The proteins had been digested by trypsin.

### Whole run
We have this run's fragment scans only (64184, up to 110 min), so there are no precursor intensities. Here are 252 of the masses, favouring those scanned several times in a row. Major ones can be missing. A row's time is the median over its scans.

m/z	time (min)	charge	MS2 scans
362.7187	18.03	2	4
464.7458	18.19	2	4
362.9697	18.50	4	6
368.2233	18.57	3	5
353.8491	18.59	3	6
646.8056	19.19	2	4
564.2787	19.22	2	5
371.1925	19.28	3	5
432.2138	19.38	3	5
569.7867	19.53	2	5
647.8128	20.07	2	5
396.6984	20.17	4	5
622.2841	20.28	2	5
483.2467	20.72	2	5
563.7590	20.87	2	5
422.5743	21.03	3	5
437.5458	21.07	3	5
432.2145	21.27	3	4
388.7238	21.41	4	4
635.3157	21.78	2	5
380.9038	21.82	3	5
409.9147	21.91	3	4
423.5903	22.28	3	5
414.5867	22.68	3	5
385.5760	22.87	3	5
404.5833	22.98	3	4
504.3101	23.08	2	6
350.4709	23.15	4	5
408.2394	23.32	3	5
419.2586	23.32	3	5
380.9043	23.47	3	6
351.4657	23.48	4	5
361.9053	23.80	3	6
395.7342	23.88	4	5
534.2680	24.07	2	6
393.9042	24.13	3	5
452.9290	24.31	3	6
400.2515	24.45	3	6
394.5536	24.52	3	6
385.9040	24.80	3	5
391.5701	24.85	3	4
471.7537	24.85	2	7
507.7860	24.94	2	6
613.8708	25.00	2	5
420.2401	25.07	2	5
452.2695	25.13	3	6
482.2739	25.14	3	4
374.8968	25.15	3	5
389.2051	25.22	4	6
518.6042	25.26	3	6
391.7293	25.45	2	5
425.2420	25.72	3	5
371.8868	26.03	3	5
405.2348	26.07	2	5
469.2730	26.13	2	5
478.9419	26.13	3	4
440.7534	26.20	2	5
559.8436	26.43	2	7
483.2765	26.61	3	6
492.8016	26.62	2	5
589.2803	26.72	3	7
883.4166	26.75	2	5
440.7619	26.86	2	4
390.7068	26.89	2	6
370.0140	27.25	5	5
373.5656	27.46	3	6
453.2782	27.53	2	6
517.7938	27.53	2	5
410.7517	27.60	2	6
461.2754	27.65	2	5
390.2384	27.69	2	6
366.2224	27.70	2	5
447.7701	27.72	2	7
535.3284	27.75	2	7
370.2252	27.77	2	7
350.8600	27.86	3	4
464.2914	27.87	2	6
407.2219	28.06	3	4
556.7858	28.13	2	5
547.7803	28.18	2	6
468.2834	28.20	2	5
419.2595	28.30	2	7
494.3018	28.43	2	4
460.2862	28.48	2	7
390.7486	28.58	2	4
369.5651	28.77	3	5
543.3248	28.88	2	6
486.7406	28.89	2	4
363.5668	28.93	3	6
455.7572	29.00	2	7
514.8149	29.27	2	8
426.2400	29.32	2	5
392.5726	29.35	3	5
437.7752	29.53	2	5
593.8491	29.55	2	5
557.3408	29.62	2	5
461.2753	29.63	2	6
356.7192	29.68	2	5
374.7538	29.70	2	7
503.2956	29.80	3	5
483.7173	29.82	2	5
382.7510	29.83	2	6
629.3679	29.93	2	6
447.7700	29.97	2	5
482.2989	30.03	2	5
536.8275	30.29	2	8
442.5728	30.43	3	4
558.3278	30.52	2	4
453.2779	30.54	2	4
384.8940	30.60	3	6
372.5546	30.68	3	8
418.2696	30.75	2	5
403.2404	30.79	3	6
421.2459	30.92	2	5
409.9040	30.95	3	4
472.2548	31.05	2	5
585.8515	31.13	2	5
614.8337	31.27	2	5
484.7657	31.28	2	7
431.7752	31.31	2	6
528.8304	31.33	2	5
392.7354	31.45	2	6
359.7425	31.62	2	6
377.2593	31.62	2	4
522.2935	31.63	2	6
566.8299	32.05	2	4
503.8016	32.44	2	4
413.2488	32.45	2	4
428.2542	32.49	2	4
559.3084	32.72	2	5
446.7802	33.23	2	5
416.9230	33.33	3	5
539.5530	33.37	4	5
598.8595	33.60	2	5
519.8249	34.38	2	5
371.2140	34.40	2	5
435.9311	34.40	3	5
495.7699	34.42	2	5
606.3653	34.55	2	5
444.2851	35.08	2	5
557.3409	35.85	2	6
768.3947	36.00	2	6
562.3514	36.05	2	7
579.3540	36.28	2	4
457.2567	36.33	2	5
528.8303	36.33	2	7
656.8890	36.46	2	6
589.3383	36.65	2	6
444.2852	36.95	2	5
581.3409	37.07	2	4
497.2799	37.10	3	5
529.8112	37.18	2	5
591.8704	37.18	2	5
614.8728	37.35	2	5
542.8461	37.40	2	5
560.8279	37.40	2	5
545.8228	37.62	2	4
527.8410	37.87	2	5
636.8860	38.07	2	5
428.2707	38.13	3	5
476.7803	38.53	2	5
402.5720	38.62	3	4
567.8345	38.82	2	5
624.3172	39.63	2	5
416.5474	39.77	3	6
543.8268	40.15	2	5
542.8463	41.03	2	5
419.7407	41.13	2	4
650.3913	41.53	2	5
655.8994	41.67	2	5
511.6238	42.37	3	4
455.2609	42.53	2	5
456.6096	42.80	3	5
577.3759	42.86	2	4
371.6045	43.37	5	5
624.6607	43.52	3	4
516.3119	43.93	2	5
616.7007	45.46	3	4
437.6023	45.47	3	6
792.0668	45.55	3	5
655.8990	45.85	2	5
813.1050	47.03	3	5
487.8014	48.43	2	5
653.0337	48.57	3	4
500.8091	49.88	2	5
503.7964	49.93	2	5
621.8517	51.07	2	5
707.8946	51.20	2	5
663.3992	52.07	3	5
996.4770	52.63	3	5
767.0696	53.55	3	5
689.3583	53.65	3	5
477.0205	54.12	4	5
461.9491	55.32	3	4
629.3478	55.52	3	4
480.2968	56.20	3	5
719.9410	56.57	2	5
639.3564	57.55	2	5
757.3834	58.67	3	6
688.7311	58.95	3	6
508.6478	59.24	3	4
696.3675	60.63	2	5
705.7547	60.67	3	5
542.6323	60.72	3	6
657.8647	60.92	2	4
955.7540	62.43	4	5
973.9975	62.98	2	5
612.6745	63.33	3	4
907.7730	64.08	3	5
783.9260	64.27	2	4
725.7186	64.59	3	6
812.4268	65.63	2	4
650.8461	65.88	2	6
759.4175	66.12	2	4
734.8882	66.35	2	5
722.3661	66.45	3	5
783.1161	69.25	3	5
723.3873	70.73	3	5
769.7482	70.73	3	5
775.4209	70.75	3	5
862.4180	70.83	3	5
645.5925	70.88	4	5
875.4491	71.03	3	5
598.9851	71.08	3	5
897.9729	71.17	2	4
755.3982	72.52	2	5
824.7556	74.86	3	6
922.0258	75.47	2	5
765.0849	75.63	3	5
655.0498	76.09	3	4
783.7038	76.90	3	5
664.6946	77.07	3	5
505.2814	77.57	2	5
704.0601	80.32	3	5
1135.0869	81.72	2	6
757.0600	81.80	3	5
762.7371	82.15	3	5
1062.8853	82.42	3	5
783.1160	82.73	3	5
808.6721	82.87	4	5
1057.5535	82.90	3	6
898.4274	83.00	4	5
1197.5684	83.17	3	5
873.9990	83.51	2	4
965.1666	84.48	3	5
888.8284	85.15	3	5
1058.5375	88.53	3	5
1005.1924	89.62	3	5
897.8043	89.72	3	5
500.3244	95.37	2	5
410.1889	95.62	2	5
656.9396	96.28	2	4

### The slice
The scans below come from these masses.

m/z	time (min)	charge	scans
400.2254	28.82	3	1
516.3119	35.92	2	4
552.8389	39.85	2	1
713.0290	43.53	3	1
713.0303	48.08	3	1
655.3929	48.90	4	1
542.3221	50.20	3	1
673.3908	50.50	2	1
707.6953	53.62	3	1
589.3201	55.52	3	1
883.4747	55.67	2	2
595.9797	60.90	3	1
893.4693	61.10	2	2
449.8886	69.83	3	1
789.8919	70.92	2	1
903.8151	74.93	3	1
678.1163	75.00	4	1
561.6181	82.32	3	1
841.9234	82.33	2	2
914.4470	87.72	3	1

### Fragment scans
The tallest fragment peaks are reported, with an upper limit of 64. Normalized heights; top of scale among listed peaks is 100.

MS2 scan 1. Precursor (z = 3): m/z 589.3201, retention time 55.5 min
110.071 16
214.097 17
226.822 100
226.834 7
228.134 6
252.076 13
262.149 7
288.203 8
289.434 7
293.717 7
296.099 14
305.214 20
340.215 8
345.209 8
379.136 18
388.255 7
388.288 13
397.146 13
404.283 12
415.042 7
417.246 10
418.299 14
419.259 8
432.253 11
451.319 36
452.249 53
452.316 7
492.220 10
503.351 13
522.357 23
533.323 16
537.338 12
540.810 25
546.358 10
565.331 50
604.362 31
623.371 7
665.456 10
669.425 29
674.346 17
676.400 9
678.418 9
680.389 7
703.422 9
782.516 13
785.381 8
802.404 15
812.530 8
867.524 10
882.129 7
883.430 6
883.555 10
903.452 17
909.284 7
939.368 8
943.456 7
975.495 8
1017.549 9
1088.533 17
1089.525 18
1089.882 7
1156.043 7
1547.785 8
ID: (tmtpro)-M(ox)LINATQQEELR (99%)
Peak identities:
452.249 b(1)
565.331 b(2)
305.214 intact tag
674.346 y(5)
1088.533 y(9)
903.452 y(7)
802.404 y(6)
537.338 a(2)
417.246 y(3)
678.418 b(3)
288.203 y(2)
785.381 y(6)-NH3

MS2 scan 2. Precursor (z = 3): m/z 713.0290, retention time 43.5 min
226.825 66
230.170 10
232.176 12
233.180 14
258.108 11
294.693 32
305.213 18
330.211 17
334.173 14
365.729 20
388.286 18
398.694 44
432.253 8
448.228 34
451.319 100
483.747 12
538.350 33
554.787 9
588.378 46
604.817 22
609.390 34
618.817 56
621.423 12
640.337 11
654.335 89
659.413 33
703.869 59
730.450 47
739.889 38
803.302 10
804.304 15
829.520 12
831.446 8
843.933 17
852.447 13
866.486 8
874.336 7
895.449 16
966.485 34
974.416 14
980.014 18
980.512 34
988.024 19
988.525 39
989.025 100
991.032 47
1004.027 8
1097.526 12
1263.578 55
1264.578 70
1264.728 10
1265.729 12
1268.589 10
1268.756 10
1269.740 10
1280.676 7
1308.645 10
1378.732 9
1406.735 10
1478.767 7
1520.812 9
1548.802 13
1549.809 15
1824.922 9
ID: (tmtpro)-SM(ox)QEVAMSSQEASK(tmtpro) (90%)
Peak identities:
451.319 y(1)
609.390 y(3)
966.485 b(6)
538.350 y(2)
305.213 intact tag
895.449 b(5)
1097.526 b(7)
866.486 y(5)
831.446 b(5)-CH4SO
Probably mixed in: (tmtpro)-ERGEGFQQAVAAHK(tmtpro) (3+), giving y(2) 588.378, y(3) 659.413, y(4) 730.450, y(5) 829.520, b(6) 980.512, b(10) 1406.735, b(12) 1548.802

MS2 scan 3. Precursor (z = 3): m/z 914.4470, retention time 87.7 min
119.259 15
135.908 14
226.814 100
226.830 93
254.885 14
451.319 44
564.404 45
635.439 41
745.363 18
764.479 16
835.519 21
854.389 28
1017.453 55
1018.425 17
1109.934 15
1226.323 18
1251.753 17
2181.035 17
ID: (tmtpro)-M(ox)GSEEYWDM(ox)AEGALAEALK(tmtpro) (90%)
Peak identities:
1017.453 b(6)
564.404 y(2)
451.319 y(1)
635.439 y(3)
854.389 b(5)
835.519 y(5)
764.479 y(4)

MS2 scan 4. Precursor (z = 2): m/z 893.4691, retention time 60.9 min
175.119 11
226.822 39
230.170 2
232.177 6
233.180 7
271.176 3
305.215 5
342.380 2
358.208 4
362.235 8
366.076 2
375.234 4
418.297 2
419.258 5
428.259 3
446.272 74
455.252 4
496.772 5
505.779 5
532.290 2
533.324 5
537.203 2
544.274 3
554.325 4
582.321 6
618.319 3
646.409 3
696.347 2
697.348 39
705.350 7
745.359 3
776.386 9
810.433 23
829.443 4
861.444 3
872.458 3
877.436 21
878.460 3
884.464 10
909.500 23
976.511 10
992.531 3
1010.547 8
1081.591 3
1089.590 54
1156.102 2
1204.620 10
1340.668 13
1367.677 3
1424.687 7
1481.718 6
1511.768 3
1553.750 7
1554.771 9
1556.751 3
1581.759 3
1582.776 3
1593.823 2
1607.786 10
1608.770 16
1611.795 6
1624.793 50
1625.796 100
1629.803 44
ID: (tmtpro)-GGYDLVTASGDASLR (99%)
Peak identities:
446.272 y(4)
1089.590 y(11)
697.348 b(4)
810.433 b(5)
909.500 b(6)
877.436 y(9)
1340.668 b(11)
175.119 y(1)
1204.620 y(12)
884.464 precursor-H2O++
976.511 y(10)
776.386 y(8)
1010.547 b(7)
362.235 b(1)
1424.687 y(14)
705.350 y(7)
582.321 b(3)
419.258 b(2)
305.215 intact tag
358.208 y(3)-NH3
554.325 a(3)
375.234 y(3)
618.319 y(6)
544.274 y(5)-NH3
1367.677 y(13)
992.531 b(7)-H2O
1081.591 b(8)
428.259 y(4)-H2O
271.176 y(2)-NH3
1593.823 b(14)-H2O

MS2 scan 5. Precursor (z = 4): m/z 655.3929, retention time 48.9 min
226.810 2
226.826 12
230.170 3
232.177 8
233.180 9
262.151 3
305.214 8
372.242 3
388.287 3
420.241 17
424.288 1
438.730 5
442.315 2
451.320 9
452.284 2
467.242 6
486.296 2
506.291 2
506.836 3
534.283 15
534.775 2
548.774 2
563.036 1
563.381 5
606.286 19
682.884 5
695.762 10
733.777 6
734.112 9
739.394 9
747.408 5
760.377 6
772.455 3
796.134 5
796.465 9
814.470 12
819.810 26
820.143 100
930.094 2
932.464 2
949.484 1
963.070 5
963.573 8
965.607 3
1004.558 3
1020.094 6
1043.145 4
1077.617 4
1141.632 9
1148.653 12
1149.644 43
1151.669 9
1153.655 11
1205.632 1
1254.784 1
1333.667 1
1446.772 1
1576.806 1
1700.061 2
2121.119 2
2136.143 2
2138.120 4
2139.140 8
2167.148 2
ID: (tmtpro)-DNPETAK(tmtpro)EIEK(tmtpro)K(tmtpro) (99%)
Peak identities:
420.241 b(1)
534.283 b(2)
695.762 y(10)+++
451.320 y(1)
734.112 y(11)+++ iso1
305.214 intact tag
760.377 b(4)
733.777 y(11)+++
682.884 b(7)++
563.381 y(4)++
747.408 b(8)++
1043.145 y(10)++
506.836 y(3)++
442.315 y(2)++
932.464 b(6)
930.094 y(8)++
506.291 a(2)
563.036 y(6)+++
1254.784 y(5)

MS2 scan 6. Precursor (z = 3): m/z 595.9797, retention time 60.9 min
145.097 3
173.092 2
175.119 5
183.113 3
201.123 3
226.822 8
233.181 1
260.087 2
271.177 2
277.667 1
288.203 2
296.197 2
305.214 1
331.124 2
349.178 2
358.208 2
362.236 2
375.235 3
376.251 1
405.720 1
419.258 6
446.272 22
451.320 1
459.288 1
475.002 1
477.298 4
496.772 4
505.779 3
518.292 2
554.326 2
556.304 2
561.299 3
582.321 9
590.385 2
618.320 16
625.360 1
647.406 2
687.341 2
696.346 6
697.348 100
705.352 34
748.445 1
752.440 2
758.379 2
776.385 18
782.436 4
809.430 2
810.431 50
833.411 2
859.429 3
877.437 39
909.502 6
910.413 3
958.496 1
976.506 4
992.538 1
The same neutral mass as scan 4, in a different charge state and at about the same time. Recurring here: scan 4's y(1), y(3), y(4), y(6), y(7), y(8), y(9) and y(10).
ID: (tmtpro)-GGYDLVTASGDASLR (99%)
Peak identities:
697.348 b(4)
810.431 b(5)
877.437 y(9)
705.352 y(7)
446.272 y(4)
776.385 y(8)
618.320 y(6)
582.321 b(3)
419.258 b(2)
909.502 b(6)
175.119 y(1)
976.506 y(10)
782.436 a(5)
561.299 y(5)
145.097 int TA-CO
201.123 int VT
183.113 int VT-H2O
375.235 y(3)
859.429 y(9)-H2O
173.092 int TA
271.177 y(2)-NH3
358.208 y(3)-NH3
554.326 a(3)
758.379 y(8)-H2O
687.341 y(7)-H2O
362.236 b(1)
288.203 y(2)
331.124 int ASGD
260.087 int SGD
992.538 b(7)-H2O
958.496 y(10)-H2O
305.214 intact tag

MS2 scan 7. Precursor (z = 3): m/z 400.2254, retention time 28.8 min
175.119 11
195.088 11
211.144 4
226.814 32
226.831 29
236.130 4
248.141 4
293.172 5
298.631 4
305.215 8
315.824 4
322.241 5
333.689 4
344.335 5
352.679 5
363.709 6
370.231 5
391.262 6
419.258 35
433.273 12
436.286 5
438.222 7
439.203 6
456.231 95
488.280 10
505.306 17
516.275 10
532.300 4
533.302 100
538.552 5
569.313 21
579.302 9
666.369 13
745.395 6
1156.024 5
ID: (tmtpro)-NNPLGHSR (98%)
Peak identities:
533.302 b(2)
456.231 y(4)
419.258 b(1)
569.313 y(5)
505.306 a(2)
666.369 y(6)
195.088 int GH
175.119 y(1)
516.275 b(2)-NH3
305.215 intact tag
438.222 y(4)-H2O
439.203 y(4)-NH3
391.262 a(1)
333.689 y(6)++
211.144 int PL

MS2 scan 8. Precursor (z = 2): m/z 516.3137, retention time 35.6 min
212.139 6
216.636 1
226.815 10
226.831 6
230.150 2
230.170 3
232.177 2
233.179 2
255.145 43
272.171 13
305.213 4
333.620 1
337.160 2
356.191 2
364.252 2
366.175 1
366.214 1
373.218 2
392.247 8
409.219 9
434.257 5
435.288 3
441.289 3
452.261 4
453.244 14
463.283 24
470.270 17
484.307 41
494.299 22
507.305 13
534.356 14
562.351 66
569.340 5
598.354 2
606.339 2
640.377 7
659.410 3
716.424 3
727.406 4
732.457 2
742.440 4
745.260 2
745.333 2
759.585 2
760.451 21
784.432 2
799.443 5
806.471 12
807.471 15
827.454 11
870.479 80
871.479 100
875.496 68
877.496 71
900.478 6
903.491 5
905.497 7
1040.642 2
ID: (tmtpro)-SAVPTPR (99%)
Peak identities:
562.351 b(3)
255.145 y(2)-NH3
463.283 b(2)
760.451 b(5)
470.270 y(4)
453.244 y(4)-NH3
534.356 a(3)
272.171 y(2)
507.305 precursor-H2O++
392.247 b(1)
640.377 y(6)
569.340 y(5)
452.261 y(4)-H2O
742.440 b(5)-H2O
305.213 intact tag
435.288 a(2)
659.410 b(4)
732.457 a(5)
356.191 y(3)-NH3
373.218 y(3)
364.252 a(1)

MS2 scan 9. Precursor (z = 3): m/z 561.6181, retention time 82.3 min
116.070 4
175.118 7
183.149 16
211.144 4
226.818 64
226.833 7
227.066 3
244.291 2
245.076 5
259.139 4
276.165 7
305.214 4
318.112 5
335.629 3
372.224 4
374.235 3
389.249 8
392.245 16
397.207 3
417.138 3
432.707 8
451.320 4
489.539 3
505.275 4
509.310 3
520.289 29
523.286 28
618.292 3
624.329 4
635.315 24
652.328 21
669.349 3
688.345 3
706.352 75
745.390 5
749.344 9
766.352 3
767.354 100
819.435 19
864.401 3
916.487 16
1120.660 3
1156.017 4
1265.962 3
ID: (tmtpro)-SMQ(deam)DPIADMLTR (99%)
Peak identities:
767.354 b(4)
706.352 y(6)
520.289 y(4)
523.286 b(2)
635.315 y(5)
652.328 b(3)
819.435 y(7)
916.487 y(8)
392.245 b(1)
183.149 int PI-CO
749.344 b(4)-H2O
389.249 y(3)
175.118 y(1)
276.165 y(2)
245.076 int Q(deam)D
318.112 int ADM
259.139 y(2)-NH3
211.144 int PI
372.224 y(3)-NH3
624.329 a(3)
305.214 intact tag
505.275 b(2)-H2O
397.207 int DPIA
864.401 b(5)
688.345 y(6)-H2O
618.292 y(5)-NH3

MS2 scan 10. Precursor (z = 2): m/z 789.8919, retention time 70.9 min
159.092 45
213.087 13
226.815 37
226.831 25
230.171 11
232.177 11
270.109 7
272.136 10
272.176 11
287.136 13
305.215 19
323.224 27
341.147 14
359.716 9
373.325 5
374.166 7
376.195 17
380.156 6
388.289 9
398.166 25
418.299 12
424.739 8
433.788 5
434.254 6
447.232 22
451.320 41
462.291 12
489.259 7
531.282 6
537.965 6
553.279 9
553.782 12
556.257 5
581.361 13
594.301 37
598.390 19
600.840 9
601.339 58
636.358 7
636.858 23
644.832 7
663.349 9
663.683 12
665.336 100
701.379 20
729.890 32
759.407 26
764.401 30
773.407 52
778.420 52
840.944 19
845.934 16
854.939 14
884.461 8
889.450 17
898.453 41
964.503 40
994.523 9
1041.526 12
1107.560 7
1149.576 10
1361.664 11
ID: no peptide assigned
Some peaks fit a peptide that may have been co-isolated: (tmtpro)-EK(tmtpro)GYDAEGSYSPDGQWIAFASNR (4+), giving y(3) 376.195, y(4) 447.232, y(5) 594.301, y(6) 665.336, y(7) 778.420, y(8) 964.503, y(10) 1149.576, y(12) 1361.664

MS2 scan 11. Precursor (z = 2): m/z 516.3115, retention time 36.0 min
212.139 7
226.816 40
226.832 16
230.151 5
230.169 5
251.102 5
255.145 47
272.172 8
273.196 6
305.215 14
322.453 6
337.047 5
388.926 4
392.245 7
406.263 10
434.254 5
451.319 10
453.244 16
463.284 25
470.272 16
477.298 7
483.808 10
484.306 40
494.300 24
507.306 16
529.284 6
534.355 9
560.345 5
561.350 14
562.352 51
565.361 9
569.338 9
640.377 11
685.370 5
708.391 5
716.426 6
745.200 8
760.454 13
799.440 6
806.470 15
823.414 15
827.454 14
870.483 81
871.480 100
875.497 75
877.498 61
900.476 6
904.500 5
The same precursor as scan 8 and at about the same time. The peaks in common include that scan's b(1), b(2), b(3), b(5), y(2), y(4), y(5) and y(6).
ID: (tmtpro)-SAVPTPR (95%)
Peak identities:
562.352 b(3)
255.145 y(2)-NH3
463.284 b(2)
470.272 y(4)
507.306 precursor-H2O++
453.244 y(4)-NH3
305.215 intact tag
760.454 b(5)
640.377 y(6)
534.355 a(3)
569.338 y(5)
272.172 y(2)
392.245 b(1)

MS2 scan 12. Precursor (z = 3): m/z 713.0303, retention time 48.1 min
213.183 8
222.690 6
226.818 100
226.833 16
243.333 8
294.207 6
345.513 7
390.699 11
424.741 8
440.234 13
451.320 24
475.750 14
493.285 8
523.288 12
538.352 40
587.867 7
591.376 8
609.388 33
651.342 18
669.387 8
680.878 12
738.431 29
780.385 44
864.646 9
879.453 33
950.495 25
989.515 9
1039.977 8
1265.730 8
Same precursor as scan 2, but 5 min later. A modification may sit on another residue here, which would move the fragments between the two sites. The peaks in common include scan 2's y(1), y(2) and y(3).
ID: (tmtpro)-SMQEVAM(ox)SSQEASK(tmtpro) (99%)
Peak identities:
780.385 b(4)
538.352 y(2)
879.453 b(5)
609.388 y(3)
738.431 y(4)
950.495 b(6)
451.320 y(1)
651.342 b(3)
523.288 b(2)
591.376 y(3)-H2O
424.741 y(5)-H2O++

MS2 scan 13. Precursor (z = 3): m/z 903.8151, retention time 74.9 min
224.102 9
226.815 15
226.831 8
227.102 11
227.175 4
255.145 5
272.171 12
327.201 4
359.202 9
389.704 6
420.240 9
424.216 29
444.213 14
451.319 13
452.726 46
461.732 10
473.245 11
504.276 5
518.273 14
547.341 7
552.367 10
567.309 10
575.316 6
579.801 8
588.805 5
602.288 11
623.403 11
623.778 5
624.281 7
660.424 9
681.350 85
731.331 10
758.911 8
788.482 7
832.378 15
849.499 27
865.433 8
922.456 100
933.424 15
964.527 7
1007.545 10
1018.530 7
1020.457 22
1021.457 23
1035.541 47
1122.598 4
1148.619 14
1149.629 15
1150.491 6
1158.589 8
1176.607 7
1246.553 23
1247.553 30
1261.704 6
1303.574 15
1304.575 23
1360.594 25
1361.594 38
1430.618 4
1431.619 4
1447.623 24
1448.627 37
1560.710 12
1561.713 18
ID: (tmtpro)-IEIQDDGTINIASADPEATK(tmtpro) (90%)
Peak identities:
849.499 y(5)
451.319 y(1)
623.403 y(3)
552.367 y(2)
660.424 b(3)
1158.589 b(8)-H2O
758.911 y(12)-NH3++
964.527 y(6)
1018.530 b(6)
547.341 b(2)
788.482 b(4)
1176.607 b(8)
588.805 y(9)-NH3++
1122.598 y(8)
Probably mixed in: (tmtpro)-DFNPSGIILSGGPESTTEENSPR (3+), giving y(2) 272.171, y(3) 359.202, y(4) 473.245, b(2) 567.309, y(5) 602.288, b(3) 681.350, y(6) 731.331, y(7) 832.378, b(5) 865.433, b(6) 922.456, y(8) 933.424, y(9) 1020.457, b(7) 1035.541, b(8) 1148.619, y(11) 1246.553, b(9) 1261.704, y(12) 1303.574, y(13) 1360.594, y(14) 1447.623, y(15) 1560.710

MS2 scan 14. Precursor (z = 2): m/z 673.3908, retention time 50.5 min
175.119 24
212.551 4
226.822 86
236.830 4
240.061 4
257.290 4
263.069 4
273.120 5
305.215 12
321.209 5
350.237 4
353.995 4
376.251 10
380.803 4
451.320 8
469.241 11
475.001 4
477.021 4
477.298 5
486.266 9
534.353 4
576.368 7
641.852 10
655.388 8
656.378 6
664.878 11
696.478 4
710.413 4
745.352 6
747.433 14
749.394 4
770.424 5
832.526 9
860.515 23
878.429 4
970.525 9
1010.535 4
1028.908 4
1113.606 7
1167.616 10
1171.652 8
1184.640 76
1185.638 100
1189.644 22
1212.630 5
ID: (tmtpro)-ATVNGLPVDR (99%)
Peak identities:
175.119 y(1)
860.515 b(6)
747.433 b(5)
305.215 intact tag
469.241 y(4)-NH3
664.878 precursor-NH3++
376.251 b(1)
970.525 y(9)
486.266 y(4)
832.526 a(6)
1171.652 b(9)
576.368 b(3)
656.378 y(6)
273.120 y(2)-NH3
770.424 y(7)
477.298 b(2)

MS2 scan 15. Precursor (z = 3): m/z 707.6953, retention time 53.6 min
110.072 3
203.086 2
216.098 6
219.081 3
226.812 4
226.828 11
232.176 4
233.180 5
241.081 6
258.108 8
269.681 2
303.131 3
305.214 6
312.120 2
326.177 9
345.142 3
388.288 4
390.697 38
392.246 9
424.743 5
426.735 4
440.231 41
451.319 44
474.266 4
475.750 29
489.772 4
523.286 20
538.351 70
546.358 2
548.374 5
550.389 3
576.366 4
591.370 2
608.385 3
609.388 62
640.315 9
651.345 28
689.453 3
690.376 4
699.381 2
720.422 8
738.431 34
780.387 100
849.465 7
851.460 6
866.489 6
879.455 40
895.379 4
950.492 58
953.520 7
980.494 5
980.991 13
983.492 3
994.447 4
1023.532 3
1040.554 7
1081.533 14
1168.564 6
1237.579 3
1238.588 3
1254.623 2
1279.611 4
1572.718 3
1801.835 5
Relative to scan 2, the neutral mass is about 16.00 Da lighter. The peaks in common include scan 2's y(1), y(2), y(3) and y(5). Moved by the same mass: scan 2's b(5) to 879.455, b(6) to 950.492, b(7) to 1081.533.
ID: (tmtpro)-SMQEVAMSSQEASK(tmtpro) (99%)
Peak identities:
780.387 b(4)
538.351 y(2)
609.388 y(3)
950.492 b(6)
451.319 y(1)
879.455 b(5)
738.431 y(4)
651.345 b(3)
523.286 b(2)
1081.533 b(7)
392.246 b(1)
258.108 int QE
720.422 y(4)-H2O
1040.554 y(7)
849.465 y(5)-NH3
953.520 y(6)
305.214 intact tag
1168.564 b(8)
216.098 int SQ
851.460 a(5)
866.489 y(5)
424.743 y(5)-H2O++
345.142 int SQE
1238.588 b(9)-H2O iso1
303.131 int SSQ
1023.532 y(7)-NH3
219.081 int MS
1237.579 b(9)-H2O
269.681 y(2)++
203.086 int AM

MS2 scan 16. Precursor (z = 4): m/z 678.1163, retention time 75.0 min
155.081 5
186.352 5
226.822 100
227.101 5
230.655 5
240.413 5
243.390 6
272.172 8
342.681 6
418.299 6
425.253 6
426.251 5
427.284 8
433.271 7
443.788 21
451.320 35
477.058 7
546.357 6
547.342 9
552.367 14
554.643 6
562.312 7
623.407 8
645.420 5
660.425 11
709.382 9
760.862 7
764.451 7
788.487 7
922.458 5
Same neutral mass as scan 13, at another charge and at about the same time. The peaks in common include that scan's b(2), b(3), b(4), y(1), y(2) and y(3).
ID: (tmtpro)-IEIQDDGTINIASADPEATK(tmtpro) (90%)
Peak identities:
451.320 y(1)
552.367 y(2)
660.425 b(3)
547.342 b(2)
623.407 y(3)
788.487 b(4)
425.253 y(5)++
418.299 b(1)

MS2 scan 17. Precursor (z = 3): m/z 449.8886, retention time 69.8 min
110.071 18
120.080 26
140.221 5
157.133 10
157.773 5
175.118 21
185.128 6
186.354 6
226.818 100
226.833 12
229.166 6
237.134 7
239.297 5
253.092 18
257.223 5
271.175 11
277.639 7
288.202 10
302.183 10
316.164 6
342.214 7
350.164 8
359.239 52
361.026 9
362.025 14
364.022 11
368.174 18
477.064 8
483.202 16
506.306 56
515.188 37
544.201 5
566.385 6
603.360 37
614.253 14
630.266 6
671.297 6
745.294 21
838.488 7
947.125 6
ID: MVHDFDPFALR (99%)
Peak identities:
506.306 y(4)
359.239 y(3)
515.188 int HDFD
603.360 y(5)
120.080 imm F
745.294 b(6)
175.118 y(1)
110.071 imm H
253.092 int HD
368.174 b(3)
483.202 b(4)
271.175 y(2)-NH3
157.133 int AL-CO
302.183 y(5)++
288.202 y(2)
350.164 b(3)-H2O
237.134 int VH
342.214 y(3)-NH3
185.128 int AL
316.164 int PFA
630.266 b(5)

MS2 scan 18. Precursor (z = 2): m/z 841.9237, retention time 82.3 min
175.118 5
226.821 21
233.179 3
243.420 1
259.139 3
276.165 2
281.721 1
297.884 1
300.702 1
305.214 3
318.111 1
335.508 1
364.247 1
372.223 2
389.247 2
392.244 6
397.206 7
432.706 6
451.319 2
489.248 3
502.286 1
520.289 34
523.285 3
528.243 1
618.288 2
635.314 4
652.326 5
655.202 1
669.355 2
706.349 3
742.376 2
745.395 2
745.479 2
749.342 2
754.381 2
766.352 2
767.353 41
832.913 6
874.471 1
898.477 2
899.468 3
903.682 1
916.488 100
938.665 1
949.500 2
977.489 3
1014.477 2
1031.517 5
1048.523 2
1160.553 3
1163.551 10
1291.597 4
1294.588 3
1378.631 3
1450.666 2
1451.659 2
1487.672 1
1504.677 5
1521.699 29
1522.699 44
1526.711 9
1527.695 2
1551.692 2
The same neutral mass as scan 9, at another charge and at about the same time. Recurring here: scan 9's b(4), y(1), y(2), y(3), y(4), y(5), y(6) and y(8).
ID: (tmtpro)-SMQ(deam)DPIADMLTR (99%)
Peak identities:
916.488 y(8)
767.353 b(4)
520.289 y(4)
1163.551 b(8)
397.206 int DPIA
392.244 b(1)
832.913 precursor-H2O++
1031.517 y(9)
652.326 b(3)
175.118 y(1)
1291.597 y(11)
635.314 y(5)
259.139 y(2)-NH3
977.489 b(6)
706.349 y(6)
523.285 b(2)
899.468 y(8)-NH3
305.214 intact tag
1294.588 b(9)
1160.553 y(10)
1048.523 b(7)
372.223 y(3)-NH3
276.165 y(2)
618.288 y(5)-NH3
949.500 a(6)
389.247 y(3)
898.477 y(8)-H2O
749.342 b(4)-H2O
318.111 int ADM
364.247 a(1)
528.243 int PIADM

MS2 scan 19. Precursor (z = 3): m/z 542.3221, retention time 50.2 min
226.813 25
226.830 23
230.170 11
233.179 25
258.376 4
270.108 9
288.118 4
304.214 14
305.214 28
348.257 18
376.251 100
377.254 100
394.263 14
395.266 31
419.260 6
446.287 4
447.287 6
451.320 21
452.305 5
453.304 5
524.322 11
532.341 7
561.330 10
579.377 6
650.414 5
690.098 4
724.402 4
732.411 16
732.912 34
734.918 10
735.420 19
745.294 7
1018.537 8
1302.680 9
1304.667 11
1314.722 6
ID: none found

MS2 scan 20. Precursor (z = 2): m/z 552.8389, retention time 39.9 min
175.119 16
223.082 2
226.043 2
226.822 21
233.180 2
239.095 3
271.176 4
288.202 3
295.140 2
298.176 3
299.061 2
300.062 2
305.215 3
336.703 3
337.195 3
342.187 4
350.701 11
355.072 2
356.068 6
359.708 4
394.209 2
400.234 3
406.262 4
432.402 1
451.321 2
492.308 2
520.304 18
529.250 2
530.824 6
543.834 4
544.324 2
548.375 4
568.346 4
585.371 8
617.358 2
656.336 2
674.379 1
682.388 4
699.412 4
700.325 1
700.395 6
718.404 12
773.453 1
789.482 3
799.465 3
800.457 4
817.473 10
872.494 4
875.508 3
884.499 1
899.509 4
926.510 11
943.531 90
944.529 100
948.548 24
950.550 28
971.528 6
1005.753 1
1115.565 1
ID: (tmtpro)-TNPTVIR (99%)
Peak identities:
520.304 b(2)
175.119 y(1)
718.404 b(4)
817.473 b(5)
585.371 y(5)
700.395 b(4)-H2O
543.834 precursor-H2O++
271.176 y(2)-NH3
568.346 y(5)-NH3
699.412 y(6)
682.388 y(6)-NH3
406.262 b(1)
799.465 b(5)-H2O
305.215 intact tag
298.176 int PTV
789.482 a(5)
288.202 y(2)
492.308 a(2)
544.324 precursor-NH3++
617.358 b(3)

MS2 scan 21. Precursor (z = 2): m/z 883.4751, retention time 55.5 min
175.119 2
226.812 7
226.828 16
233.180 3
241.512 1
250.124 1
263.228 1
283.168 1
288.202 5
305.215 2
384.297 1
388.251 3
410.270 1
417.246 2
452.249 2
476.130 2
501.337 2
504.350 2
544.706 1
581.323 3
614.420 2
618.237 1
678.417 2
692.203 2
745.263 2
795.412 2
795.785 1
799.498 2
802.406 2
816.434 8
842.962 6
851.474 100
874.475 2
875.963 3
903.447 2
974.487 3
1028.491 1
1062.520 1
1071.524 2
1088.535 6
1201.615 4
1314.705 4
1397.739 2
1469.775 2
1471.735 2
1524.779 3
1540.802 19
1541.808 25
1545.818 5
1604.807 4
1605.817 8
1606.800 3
The same neutral mass as scan 1, in a different charge state and at about the same time. Shared peaks include that scan's b(1), b(3), y(2), y(3), y(6), y(7) and y(9).
ID: (tmtpro)-M(ox)LINATQQEELR (90%)
Peak identities:
851.474 precursor-CH4SO++
1088.535 y(9)
288.202 y(2)
1201.615 y(10)
1314.705 y(11)
974.487 y(8)
874.475 precursor-H2O++
802.406 y(6)
799.498 b(5)-CH4SO
903.447 y(7)
175.119 y(1)
678.417 b(3)
501.337 b(2)-CH4SO
452.249 b(1)
305.215 intact tag
417.246 y(3)
614.420 b(3)-CH4SO

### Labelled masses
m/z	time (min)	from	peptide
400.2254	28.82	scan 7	(tmtpro)-NNPLGHSR
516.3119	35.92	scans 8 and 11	(tmtpro)-SAVPTPR
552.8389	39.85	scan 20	(tmtpro)-TNPTVIR
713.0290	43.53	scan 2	(tmtpro)-SM(ox)QEVAMSSQEASK(tmtpro)
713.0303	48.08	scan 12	(tmtpro)-SMQEVAM(ox)SSQEASK(tmtpro)
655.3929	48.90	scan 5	(tmtpro)-DNPETAK(tmtpro)EIEK(tmtpro)K(tmtpro)
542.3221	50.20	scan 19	no label
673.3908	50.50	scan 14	(tmtpro)-ATVNGLPVDR
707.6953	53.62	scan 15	(tmtpro)-SMQEVAMSSQEASK(tmtpro)
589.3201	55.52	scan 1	(tmtpro)-M(ox)LINATQQEELR
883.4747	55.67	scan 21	(tmtpro)-M(ox)LINATQQEELR
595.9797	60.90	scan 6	(tmtpro)-GGYDLVTASGDASLR
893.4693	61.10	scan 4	(tmtpro)-GGYDLVTASGDASLR
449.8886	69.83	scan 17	MVHDFDPFALR
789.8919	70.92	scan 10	no label
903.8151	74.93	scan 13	(tmtpro)-IEIQDDGTINIASADPEATK(tmtpro)
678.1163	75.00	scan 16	(tmtpro)-IEIQDDGTINIASADPEATK(tmtpro)
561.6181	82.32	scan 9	(tmtpro)-SMQ(deam)DPIADMLTR
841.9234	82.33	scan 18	(tmtpro)-SMQ(deam)DPIADMLTR
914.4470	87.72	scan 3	(tmtpro)-M(ox)GSEEYWDM(ox)AEGALAEALK(tmtpro)